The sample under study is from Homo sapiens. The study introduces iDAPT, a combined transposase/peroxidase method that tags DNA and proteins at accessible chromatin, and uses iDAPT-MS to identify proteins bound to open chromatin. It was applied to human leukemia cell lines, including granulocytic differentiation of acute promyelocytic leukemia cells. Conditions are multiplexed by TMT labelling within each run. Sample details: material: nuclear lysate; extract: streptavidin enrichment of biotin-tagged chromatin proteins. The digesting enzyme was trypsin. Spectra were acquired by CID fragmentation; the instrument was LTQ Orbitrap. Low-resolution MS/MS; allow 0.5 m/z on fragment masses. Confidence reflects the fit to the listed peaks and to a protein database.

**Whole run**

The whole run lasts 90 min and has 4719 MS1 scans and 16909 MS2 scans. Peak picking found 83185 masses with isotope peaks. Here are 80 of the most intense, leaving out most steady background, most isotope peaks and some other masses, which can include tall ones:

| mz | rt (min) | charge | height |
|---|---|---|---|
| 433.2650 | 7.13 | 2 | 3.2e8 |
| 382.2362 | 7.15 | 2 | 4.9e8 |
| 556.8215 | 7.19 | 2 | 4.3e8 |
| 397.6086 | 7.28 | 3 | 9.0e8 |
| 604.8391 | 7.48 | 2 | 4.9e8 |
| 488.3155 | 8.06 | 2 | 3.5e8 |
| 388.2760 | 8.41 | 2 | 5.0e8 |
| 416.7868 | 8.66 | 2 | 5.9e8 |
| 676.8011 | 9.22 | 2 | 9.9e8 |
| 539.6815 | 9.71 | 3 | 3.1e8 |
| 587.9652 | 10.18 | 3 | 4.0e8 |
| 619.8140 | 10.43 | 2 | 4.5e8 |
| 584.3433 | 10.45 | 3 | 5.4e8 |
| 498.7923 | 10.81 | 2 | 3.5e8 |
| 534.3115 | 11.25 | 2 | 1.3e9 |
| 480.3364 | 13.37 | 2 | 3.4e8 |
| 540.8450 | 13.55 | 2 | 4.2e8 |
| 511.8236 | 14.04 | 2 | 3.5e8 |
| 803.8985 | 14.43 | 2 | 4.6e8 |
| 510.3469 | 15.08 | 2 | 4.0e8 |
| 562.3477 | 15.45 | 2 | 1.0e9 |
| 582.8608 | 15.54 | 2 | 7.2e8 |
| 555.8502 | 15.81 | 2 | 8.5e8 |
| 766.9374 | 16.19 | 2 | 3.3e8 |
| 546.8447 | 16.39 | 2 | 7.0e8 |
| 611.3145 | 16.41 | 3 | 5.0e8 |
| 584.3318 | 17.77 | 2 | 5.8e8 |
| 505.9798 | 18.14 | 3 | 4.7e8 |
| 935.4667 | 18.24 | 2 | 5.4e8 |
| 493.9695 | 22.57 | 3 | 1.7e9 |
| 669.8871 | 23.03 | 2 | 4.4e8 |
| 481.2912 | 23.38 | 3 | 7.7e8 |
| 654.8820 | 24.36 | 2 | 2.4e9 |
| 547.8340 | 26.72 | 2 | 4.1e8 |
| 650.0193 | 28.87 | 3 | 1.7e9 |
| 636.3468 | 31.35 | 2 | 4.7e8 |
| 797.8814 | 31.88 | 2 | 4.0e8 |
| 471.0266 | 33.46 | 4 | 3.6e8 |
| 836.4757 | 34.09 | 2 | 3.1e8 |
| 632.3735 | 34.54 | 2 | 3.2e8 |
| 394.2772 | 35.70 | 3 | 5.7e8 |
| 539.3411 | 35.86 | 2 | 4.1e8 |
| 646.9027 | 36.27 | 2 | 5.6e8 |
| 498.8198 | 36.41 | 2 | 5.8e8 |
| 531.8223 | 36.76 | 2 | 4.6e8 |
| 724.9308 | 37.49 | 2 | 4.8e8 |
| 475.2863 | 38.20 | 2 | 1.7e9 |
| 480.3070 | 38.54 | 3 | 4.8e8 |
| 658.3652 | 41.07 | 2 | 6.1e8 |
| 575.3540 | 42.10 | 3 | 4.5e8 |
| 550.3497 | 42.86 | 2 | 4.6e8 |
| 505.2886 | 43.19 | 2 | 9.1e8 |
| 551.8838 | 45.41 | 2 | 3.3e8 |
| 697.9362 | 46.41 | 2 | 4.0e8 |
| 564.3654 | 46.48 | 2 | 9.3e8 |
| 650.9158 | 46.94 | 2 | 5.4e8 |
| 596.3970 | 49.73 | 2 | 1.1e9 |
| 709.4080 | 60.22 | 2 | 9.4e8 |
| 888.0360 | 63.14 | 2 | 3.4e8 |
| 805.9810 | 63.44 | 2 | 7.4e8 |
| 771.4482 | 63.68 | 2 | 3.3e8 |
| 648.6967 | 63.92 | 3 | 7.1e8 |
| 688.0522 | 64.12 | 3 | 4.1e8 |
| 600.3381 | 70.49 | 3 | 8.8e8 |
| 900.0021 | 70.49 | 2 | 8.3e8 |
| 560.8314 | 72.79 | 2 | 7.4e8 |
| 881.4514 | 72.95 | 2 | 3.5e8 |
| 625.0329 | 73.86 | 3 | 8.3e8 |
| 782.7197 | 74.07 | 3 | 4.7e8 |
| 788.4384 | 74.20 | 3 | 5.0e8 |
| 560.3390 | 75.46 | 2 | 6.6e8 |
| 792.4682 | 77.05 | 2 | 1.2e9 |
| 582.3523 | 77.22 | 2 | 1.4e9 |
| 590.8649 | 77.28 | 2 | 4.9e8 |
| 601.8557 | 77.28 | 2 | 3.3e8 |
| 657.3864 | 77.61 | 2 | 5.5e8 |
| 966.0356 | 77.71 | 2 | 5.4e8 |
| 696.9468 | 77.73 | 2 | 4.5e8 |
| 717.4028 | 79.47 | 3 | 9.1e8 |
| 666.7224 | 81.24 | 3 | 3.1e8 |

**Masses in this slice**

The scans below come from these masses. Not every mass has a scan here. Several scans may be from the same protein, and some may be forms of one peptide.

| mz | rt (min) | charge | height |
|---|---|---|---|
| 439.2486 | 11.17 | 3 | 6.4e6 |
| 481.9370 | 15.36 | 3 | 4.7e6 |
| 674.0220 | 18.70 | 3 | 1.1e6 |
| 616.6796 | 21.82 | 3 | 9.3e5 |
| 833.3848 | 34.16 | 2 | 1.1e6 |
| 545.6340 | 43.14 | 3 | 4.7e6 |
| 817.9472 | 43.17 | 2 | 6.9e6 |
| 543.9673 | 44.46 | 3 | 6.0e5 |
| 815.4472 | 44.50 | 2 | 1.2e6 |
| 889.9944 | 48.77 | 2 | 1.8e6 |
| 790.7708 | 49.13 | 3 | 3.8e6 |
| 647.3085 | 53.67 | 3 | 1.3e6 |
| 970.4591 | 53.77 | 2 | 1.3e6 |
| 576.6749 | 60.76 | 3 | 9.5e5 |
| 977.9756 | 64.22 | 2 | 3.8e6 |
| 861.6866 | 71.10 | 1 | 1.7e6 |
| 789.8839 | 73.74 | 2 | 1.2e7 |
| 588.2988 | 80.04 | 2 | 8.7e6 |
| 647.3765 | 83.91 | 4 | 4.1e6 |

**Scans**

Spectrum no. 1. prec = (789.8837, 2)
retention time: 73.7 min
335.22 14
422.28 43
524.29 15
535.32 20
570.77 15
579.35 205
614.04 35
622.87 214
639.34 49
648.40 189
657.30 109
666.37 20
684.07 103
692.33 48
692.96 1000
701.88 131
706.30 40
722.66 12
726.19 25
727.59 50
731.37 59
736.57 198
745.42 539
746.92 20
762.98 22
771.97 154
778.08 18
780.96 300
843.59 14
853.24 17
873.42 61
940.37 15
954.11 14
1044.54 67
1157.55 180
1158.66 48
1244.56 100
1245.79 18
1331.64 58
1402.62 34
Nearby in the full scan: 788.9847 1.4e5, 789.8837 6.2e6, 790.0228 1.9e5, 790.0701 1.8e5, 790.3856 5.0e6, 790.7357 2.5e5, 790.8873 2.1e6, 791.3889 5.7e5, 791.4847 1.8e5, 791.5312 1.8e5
Peak assignments: 335.22 = y4 | 422.28 = y5 | 524.29 = b2 | 535.32 = y6 | 639.34 = b3 | 706.30 = y8 | 780.96 = precursor-H2O^2 | 873.42 = b5 | 1044.54 = b7 | 1157.55 = b8 | 1158.66 = b8 iso1 | 1244.56 = b9 | 1331.64 = b10 | 1402.62 = b11
Match: (+229.16)-FFDSFGNLSSASA 0.99

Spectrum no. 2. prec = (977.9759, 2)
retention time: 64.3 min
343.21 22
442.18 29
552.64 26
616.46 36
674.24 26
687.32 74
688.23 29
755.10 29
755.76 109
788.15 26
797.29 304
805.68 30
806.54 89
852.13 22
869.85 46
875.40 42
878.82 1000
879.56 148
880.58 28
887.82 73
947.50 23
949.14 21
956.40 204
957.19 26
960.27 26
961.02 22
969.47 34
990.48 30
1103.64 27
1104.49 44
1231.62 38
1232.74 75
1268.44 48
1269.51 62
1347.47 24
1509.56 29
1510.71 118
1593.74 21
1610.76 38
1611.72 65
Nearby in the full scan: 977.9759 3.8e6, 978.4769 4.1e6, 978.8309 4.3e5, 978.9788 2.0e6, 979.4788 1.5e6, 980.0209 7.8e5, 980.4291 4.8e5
Peak assignments: 343.21 = b1 | 442.18 = b2 | 616.46 = b4 | 687.32 = b5 | 688.23 = b5 iso1 | 852.13 = y6 | 875.40 = b7 | 947.50 = y7-H2O | 990.48 = b8 | 1103.64 = b9 | 1231.62 = b10 | 1268.44 = y10 | 1509.56 = b12 | 1593.74 = b13-NH3 | 1610.76 = b13
Match: (+229.16)-IVSSASTDLQDYTYY 0.90

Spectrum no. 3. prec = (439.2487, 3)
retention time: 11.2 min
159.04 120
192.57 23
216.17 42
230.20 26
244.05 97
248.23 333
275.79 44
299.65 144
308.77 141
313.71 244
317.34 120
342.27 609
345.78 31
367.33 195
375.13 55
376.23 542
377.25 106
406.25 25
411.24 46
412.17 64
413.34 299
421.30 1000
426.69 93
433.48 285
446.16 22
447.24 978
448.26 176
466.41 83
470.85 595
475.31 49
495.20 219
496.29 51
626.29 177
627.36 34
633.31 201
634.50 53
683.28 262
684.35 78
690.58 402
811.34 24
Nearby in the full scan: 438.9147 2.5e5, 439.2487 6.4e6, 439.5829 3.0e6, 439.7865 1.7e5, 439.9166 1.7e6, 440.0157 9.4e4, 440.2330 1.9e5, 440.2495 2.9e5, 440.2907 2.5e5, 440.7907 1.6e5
Peak assignments: 159.04 = immonium W | 248.23 = b2^2 | 313.71 = b3^2 | 317.34 = y3^2 | 342.27 = b4^2 | 345.78 = y4^2 | 376.23 = y1 | 377.25 = y1 iso1 | 411.24 = y5^2 | 426.69 = b5-NH3^2 or b5-H2O^2 | 433.48 = precursor-H2O^3 | 447.24 = y2 | 448.26 = y2 iso1 | 470.85 = b6^2 | 475.31 = y6^2 | 495.20 = b2 | 496.29 = b2 iso1 | 626.29 = b3 | 627.36 = b3 iso1 | 633.31 = y3 | 634.50 = y3 iso1 | 683.28 = b4 | 684.35 = b4 iso1
Match: (+229.16)-HQMGWAK(+229.16) 0.99

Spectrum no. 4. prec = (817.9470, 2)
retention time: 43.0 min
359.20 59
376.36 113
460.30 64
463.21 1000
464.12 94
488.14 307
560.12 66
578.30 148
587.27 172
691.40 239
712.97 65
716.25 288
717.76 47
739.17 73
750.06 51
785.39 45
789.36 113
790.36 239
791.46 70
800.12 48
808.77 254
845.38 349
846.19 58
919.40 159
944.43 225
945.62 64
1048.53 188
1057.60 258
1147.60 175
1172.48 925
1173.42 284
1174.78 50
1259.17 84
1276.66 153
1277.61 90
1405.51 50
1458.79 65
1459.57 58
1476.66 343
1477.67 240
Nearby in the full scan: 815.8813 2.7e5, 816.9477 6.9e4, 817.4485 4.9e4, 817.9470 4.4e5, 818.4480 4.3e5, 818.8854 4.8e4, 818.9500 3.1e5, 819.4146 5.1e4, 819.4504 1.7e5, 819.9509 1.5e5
Peak assignments: 376.36 = y1 | 463.21 = y2 | 464.12 = y2 iso1 | 488.14 = b2 | 560.12 = y3-H2O | 578.30 = y3 | 587.27 = b3 | 691.40 = y4 | 716.25 = b4 | 790.36 = y5 | 791.46 = y5 iso1 | 808.77 = precursor-H2O^2 | 845.38 = b5 | 846.19 = b5 iso1 | 919.40 = y6 | 944.43 = b6 | 945.62 = b6 iso1 | 1048.53 = y7 | 1057.60 = b7 | 1147.60 = y8 | 1172.48 = b8 | 1173.42 = b8 iso1 | 1276.66 = y9 | 1277.61 = y9 iso1
Match: (+229.16)-EEVEEVLDSK(+229.16) 0.99

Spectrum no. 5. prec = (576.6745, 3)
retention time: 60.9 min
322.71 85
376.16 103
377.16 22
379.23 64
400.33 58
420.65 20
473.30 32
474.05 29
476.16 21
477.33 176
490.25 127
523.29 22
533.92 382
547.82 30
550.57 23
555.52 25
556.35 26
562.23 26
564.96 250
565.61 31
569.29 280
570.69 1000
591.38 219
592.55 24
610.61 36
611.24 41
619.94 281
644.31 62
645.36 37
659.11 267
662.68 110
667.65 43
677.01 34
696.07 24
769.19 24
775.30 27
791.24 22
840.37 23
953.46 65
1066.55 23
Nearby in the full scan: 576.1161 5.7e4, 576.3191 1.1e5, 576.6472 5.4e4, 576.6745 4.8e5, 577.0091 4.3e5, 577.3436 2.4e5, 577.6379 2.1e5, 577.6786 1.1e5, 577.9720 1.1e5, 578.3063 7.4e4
Peak assignments: 376.16 = y1 | 377.16 = y1 iso1 | 473.30 = y2-NH3 | 476.16 = b2 | 477.33 = b7^2 | 490.25 = y2 | 533.92 = b8^2 | 569.29 = b9^2 | 570.69 = precursor-H2O^3 | 591.38 = y3 | 592.55 = y3 iso1 | 619.94 = b10^2 | 677.01 = b11^2 | 769.19 = b5 | 775.30 = y5 | 840.37 = b6 | 953.46 = b7 | 1066.55 = b8
Match: (+229.16)-MDVPPAILATNK(+229.16) 0.99

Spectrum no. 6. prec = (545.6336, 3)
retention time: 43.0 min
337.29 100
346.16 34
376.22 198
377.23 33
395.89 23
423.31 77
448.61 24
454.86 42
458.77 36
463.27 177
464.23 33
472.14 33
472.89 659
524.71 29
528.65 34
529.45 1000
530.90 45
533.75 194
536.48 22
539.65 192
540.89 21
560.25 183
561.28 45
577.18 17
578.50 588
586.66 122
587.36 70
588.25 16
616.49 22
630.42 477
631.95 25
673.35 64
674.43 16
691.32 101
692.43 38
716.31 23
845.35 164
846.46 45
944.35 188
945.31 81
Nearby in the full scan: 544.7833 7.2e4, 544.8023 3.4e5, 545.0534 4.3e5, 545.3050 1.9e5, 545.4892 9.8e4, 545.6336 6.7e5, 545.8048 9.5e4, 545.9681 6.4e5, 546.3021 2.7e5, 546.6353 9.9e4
The same neutral mass as scan 4, in a different charge state and at about the same time. The peaks in common include that scan's b3, b4, b5, b6, y1, y2, y3 and y4.
Peak assignments: 346.16 = y4^2 | 376.22 = y1 | 377.23 = y1 iso1 | 395.89 = y5^2 | 423.31 = b5^2 | 463.27 = y2 | 464.23 = y2 iso1 | 472.89 = b6^2 | 524.71 = y7^2 | 529.45 = b7^2 | 539.65 = precursor-H2O^3 | 560.25 = y3-H2O | 578.50 = y3 | 586.66 = b8^2 | 587.36 = b3 | 588.25 = b3 iso1 | 630.42 = b9^2 | 673.35 = y4-H2O | 674.43 = y4-H2O iso1 | 691.32 = y4 | 692.43 = y4 iso1 | 716.31 = b4 | 845.35 = b5 | 846.46 = b5 iso1 | 944.35 = b6 | 945.31 = b6 iso1
Match: (+229.16)-EEVEEVLDSK(+229.16) 0.99

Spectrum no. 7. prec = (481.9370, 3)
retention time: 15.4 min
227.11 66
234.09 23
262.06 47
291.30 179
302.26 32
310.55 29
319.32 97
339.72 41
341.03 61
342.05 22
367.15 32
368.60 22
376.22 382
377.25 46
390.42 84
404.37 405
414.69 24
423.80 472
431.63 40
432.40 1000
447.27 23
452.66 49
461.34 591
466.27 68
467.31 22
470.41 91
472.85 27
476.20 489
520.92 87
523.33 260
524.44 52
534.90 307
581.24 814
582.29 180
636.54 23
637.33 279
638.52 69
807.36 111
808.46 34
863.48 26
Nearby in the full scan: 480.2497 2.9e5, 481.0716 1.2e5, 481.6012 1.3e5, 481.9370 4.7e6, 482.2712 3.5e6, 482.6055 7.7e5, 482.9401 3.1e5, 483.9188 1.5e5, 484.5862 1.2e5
Peak assignments: 291.30 = b3^2 | 319.32 = y3^2 | 339.72 = b4^2 | 367.15 = b1 | 376.22 = y1 | 377.25 = y1 iso1 | 404.37 = b5^2 | 432.40 = y5^2 | 461.34 = b6^2 | 466.27 = b2 | 467.31 = b2 iso1 | 476.20 = precursor-H2O^3 | 523.33 = y2 | 524.44 = y2 iso1 | 534.90 = b7^2 | 581.24 = b3 | 582.29 = b3 iso1 | 637.33 = y3 | 638.52 = y3 iso1 | 807.36 = b5 | 808.46 = b5 iso1 | 863.48 = y5
Match: (+229.16)-HVDPENFK(+229.16) 0.99

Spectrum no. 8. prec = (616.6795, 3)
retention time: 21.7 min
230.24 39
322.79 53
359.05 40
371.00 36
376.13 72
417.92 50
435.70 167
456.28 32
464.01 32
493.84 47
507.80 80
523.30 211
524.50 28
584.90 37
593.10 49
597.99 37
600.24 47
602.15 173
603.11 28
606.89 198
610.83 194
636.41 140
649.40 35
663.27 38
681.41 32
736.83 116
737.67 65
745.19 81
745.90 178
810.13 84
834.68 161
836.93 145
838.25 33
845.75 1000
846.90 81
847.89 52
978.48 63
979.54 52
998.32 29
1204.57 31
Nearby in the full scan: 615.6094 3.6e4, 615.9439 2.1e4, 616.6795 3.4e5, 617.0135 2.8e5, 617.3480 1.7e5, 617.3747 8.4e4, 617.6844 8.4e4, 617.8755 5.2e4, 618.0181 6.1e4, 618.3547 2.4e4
Peak assignments: 322.79 = b3^2 | 359.05 = b1 | 376.13 = y1 | 417.92 = y5^2 | 435.70 = b5^2 | 507.80 = b7^2 | 523.30 = y2 | 524.50 = y2 iso1 | 597.99 = b9-H2O^2 | 606.89 = b9^2 | 610.83 = precursor-H2O^3 | 636.41 = y3 | 663.27 = b10^2 | 745.90 = y11^2 | 834.68 = y5 | 978.48 = y7 | 1204.57 = y9
Match: (+229.16)-EERPEGSPTLFK(+229.16) 0.99

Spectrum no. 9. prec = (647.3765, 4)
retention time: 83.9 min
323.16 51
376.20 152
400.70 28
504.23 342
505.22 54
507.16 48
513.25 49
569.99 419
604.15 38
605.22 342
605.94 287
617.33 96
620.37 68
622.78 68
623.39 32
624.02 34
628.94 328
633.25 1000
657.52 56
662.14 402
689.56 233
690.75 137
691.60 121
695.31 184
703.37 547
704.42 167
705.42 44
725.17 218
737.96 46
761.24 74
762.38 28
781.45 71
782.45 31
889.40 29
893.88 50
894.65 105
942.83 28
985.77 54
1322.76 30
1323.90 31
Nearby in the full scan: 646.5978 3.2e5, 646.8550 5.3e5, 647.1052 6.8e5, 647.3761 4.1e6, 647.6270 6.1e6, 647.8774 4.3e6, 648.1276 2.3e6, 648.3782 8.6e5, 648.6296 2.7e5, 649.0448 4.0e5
Peak assignments: 376.20 = y1 | 504.23 = y2 | 505.22 = y2 iso1 | 569.99 = b8^2 | 604.15 = b3 | 605.22 = b9^2 | 617.33 = y3 | 633.25 = y8^2 | 662.14 = b10^2 | 689.56 = y9^2 | 703.37 = b4 | 704.42 = b4 iso1 | 725.17 = y10^2 | 781.45 = y11^2 | 893.88 = y13^2 | 942.83 = y14^2 | 985.77 = b15^2 | 1322.76 = b10 | 1323.90 = b10 iso1
Match: (+229.16)-FINVPPQIALPMYQQLQK(+229.16) 0.99

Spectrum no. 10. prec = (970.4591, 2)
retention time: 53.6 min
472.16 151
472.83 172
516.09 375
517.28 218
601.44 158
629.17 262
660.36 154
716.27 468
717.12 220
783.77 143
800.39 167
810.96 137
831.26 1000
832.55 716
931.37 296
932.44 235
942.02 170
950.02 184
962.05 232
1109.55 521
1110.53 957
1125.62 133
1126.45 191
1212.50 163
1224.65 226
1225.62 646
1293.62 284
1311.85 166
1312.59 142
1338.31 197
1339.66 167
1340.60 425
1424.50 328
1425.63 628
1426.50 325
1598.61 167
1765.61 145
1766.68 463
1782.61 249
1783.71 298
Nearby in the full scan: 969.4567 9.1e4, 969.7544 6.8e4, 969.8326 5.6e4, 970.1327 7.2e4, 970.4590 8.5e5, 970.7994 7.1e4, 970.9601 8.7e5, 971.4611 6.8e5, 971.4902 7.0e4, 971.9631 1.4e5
Peak assignments: 472.16 = b2 | 516.09 = y4 | 629.17 = y5 | 716.27 = b4 | 717.12 = b4 iso1 | 831.26 = b5 | 1109.55 = y9 | 1212.50 = b8 | 1424.50 = b10 | 1765.61 = b13
Match: (+229.16)-LEEDDMYSVLPEDR 0.99

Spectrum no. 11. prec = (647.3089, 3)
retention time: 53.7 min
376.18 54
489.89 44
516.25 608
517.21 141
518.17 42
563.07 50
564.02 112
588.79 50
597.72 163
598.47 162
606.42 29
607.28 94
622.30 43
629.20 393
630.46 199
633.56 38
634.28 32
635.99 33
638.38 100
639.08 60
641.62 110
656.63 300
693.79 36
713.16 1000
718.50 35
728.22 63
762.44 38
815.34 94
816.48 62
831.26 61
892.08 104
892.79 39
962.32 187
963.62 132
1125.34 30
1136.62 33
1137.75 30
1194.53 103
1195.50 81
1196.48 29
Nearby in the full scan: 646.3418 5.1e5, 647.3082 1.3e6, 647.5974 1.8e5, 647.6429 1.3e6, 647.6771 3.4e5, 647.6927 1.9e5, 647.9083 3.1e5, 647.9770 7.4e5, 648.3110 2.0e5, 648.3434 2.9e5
Same neutral mass as scan 10, at another charge and at about the same time. Recurring here: that scan's b5, y4 and y5.
Peak assignments: 489.89 = y8^2 | 516.25 = y4 | 517.21 = y4 iso1 | 563.07 = b7^2 | 597.72 = b8-H2O^2 | 629.20 = y5 | 656.63 = b9^2 | 713.16 = b10^2 | 728.22 = y6 | 815.34 = y7 | 816.48 = y7 iso1 | 831.26 = b5 | 962.32 = b6 | 1125.34 = b7
Match: (+229.16)-LEEDDMYSVLPEDR 0.90

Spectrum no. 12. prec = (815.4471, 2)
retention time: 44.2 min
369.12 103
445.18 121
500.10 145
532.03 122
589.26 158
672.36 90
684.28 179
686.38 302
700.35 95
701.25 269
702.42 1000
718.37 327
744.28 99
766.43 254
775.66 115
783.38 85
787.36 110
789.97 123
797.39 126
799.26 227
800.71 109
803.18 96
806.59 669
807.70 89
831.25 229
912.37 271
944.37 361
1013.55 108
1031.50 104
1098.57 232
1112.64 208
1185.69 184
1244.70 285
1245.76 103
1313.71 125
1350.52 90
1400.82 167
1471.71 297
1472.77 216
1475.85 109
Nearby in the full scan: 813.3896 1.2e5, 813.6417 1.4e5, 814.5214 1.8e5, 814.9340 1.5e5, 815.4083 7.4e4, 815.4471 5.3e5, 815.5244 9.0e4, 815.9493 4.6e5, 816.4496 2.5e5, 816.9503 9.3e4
Peak assignments: 369.12 = y3-NH3 | 445.18 = b2 | 500.10 = y4 | 532.03 = b3 | 686.38 = y6 | 700.35 = b4-H2O | 701.25 = b4-NH3 | 718.37 = b4 | 799.26 = y7 | 806.59 = precursor-H2O^2 | 831.25 = b5 | 912.37 = y8 | 944.37 = b6 | 1013.55 = b7-H2O | 1031.50 = b7 | 1098.57 = y9 | 1112.64 = b8-H2O | 1185.69 = y10 | 1244.70 = b9 | 1245.76 = b9 iso1 | 1313.71 = y11
Match: (+229.16)-SQSWILSVNPNR 0.99

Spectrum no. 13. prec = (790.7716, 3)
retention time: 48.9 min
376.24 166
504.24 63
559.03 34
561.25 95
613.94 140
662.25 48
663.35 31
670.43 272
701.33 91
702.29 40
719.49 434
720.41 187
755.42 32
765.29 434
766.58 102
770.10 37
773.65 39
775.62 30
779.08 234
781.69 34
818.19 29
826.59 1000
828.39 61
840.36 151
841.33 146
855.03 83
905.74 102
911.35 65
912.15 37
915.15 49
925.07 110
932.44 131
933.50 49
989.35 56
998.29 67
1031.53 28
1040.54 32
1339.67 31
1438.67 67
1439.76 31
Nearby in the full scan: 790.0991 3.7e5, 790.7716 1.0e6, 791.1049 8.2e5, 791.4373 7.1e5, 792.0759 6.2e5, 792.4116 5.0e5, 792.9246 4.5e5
Peak assignments: 376.24 = y1 | 504.24 = y2 | 561.25 = y3 | 613.94 = b12^2 | 662.25 = y4 | 670.43 = b13^2 | 701.33 = y5-H2O | 719.49 = y5 | 720.41 = y5 iso1 | 755.42 = b7 | 826.59 = b16^2 | 855.03 = b17^2 | 905.74 = b18^2 | 911.35 = b9 | 925.07 = b19-H2O^2 | 932.44 = y7 | 933.50 = y7 iso1 | 1031.53 = y8 | 1040.54 = b10 | 1339.67 = b13 | 1438.67 = b14 | 1439.76 = b14 iso1
Match: (+229.16)-GAGGSPVGVEEGLVNVGTGQK(+229.16) 0.99

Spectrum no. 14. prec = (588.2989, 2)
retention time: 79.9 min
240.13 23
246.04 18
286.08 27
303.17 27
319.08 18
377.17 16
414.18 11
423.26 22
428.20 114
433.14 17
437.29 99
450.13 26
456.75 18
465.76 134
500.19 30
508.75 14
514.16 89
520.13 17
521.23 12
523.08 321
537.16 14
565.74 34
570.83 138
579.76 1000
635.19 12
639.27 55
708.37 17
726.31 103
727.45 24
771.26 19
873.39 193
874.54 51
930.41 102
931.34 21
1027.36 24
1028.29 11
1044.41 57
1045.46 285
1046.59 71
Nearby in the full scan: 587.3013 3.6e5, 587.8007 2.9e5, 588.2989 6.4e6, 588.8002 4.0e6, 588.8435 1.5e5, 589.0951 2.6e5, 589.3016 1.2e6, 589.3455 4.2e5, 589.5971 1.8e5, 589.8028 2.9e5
Compared with scan 1, this peptide measures about 403.17 Da lighter. Recurring here: that scan's b3, b5 and b7. Moved by the same mass: scan 1's y8 to 303.17 (y3 here).
Peak assignments: 286.08 = y3-NH3 | 303.17 = y3 | 377.17 = b1 | 450.13 = y4 | 639.27 = b3 | 726.31 = b4 | 727.45 = b4 iso1 | 873.39 = b5 | 874.54 = b5 iso1 | 930.41 = b6 | 931.34 = b6 iso1 | 1027.36 = b7-NH3 | 1028.29 = b7-NH3 iso1 | 1044.41 = b7
Match: (+229.16)-FFDSFGNL 0.99

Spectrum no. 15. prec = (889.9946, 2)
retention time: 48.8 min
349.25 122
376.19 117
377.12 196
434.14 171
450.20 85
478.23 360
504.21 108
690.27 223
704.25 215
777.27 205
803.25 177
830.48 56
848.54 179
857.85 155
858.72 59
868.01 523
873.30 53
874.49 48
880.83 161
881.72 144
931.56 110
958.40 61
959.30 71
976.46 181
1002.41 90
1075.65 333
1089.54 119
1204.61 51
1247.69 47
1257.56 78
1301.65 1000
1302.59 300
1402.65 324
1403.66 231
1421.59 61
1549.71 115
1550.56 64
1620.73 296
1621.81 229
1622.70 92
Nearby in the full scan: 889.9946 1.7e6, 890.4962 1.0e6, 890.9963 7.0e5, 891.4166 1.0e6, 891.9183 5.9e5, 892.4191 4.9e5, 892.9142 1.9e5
Peak assignments: 349.25 = a1 | 376.19 = y1 | 377.12 = b1 | 450.20 = a2 | 478.23 = b2 | 504.21 = y2 | 690.27 = y3 | 704.25 = b4 | 777.27 = y4 | 803.25 = b5 | 830.48 = y5-H2O | 848.54 = y5 | 880.83 = precursor-H2O^2 | 931.56 = b6 | 958.40 = y6-H2O | 959.30 = y6-NH3 | 976.46 = y6 | 1002.41 = b7 | 1075.65 = y7 | 1089.54 = b8 | 1204.61 = y8 | 1247.69 = a9 | 1257.56 = b9-H2O | 1301.65 = y9 | 1302.59 = y9 iso1 | 1402.65 = y10 | 1403.66 = b10
Match: (+229.16)-FTPEVQASWQK(+229.16) 0.99

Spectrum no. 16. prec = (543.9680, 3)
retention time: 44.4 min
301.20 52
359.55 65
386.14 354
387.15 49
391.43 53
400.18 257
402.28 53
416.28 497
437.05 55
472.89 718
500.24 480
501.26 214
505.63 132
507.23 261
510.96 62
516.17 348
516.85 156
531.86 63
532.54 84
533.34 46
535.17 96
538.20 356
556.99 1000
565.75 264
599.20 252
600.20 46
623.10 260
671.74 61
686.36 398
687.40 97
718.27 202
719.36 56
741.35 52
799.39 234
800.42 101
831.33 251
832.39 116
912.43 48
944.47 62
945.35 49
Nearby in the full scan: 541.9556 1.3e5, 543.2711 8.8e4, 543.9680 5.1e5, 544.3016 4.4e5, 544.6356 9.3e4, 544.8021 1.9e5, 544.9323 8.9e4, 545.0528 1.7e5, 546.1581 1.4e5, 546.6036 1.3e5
The same neutral mass as scan 12, at another charge and at about the same time. Recurring here: scan 12's b4, b5, b6, y4, y6, y7 and y8.
Peak assignments: 386.14 = y3 | 387.15 = y3 iso1 | 400.18 = y7^2 | 416.28 = b5^2 | 472.89 = b6^2 | 500.24 = y4 | 501.26 = y4 iso1 | 507.23 = b7-H2O^2 | 516.17 = b7^2 | 538.20 = precursor-H2O^3 | 556.99 = b8-H2O^2 | 565.75 = b8^2 | 599.20 = y5 | 600.20 = y5 iso1 | 623.10 = b9^2 | 686.36 = y6 | 687.40 = y6 iso1 | 718.27 = b4 | 799.39 = y7 | 800.42 = y7 iso1 | 831.33 = b5 | 832.39 = b5 iso1 | 912.43 = y8 | 944.47 = b6
Match: (+229.16)-SQSWILSVNPNR 0.99

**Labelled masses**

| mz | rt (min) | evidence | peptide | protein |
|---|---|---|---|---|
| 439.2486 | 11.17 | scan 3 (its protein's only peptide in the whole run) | (+229.16)-HQMGWAK(+229.16) | GNL3L (rests on one peptide) |
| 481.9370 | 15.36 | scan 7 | (+229.16)-HVDPENFK(+229.16) | HBG2 (or a close relative) |
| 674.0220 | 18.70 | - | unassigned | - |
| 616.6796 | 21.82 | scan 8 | (+229.16)-EERPEGSPTLFK(+229.16) | RAI1 |
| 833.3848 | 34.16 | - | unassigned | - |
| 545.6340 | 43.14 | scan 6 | (+229.16)-EEVEEVLDSK(+229.16) | RAI1 |
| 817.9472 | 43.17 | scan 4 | (+229.16)-EEVEEVLDSK(+229.16) | RAI1 |
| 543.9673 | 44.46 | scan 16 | (+229.16)-SQSWILSVNPNR | TEX10 |
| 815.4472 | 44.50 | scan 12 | (+229.16)-SQSWILSVNPNR | TEX10 |
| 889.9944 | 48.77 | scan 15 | (+229.16)-FTPEVQASWQK(+229.16) | HBG2 (or a close relative) |
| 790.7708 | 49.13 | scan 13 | (+229.16)-GAGGSPVGVEEGLVNVGTGQK(+229.16) | RAI1 |
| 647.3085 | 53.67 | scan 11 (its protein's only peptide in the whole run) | (+229.16)-LEEDDMYSVLPEDR | ABCC4 (rests on one peptide) |
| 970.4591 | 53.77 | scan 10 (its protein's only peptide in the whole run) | (+229.16)-LEEDDMYSVLPEDR | ABCC4 (rests on one peptide) |
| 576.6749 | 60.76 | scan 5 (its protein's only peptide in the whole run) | (+229.16)-MDVPPAILATNK(+229.16) | WRN (rests on one peptide) |
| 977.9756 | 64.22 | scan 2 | (+229.16)-IVSSASTDLQDYTYY | AP2A1 |
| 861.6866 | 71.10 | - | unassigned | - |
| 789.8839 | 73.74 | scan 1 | (+229.16)-FFDSFGNLSSASA | HBG2 (or a close relative) |
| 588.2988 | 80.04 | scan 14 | (+229.16)-FFDSFGNL | HBG2 (or a close relative) |
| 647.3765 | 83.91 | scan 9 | (+229.16)-FINVPPQIALPMYQQLQK(+229.16) | BCCIP |

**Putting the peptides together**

- Scans 1, 7, 14 and 15: 4 peptides of Hemoglobin subunit gamma-2 (HBG2, P69892). These scans cover residues 42-54, 98-105 and 123-133 of its 147 residues. Each could also come from a close relative.
- Scans 4, 6, 8 and 13: 3 peptides of Retinoic acid-induced protein 1 (RAI1, Q7Z5J4). These scans cover residues 902-911, 1260-1271 and 1370-1390 of its 1906 residues.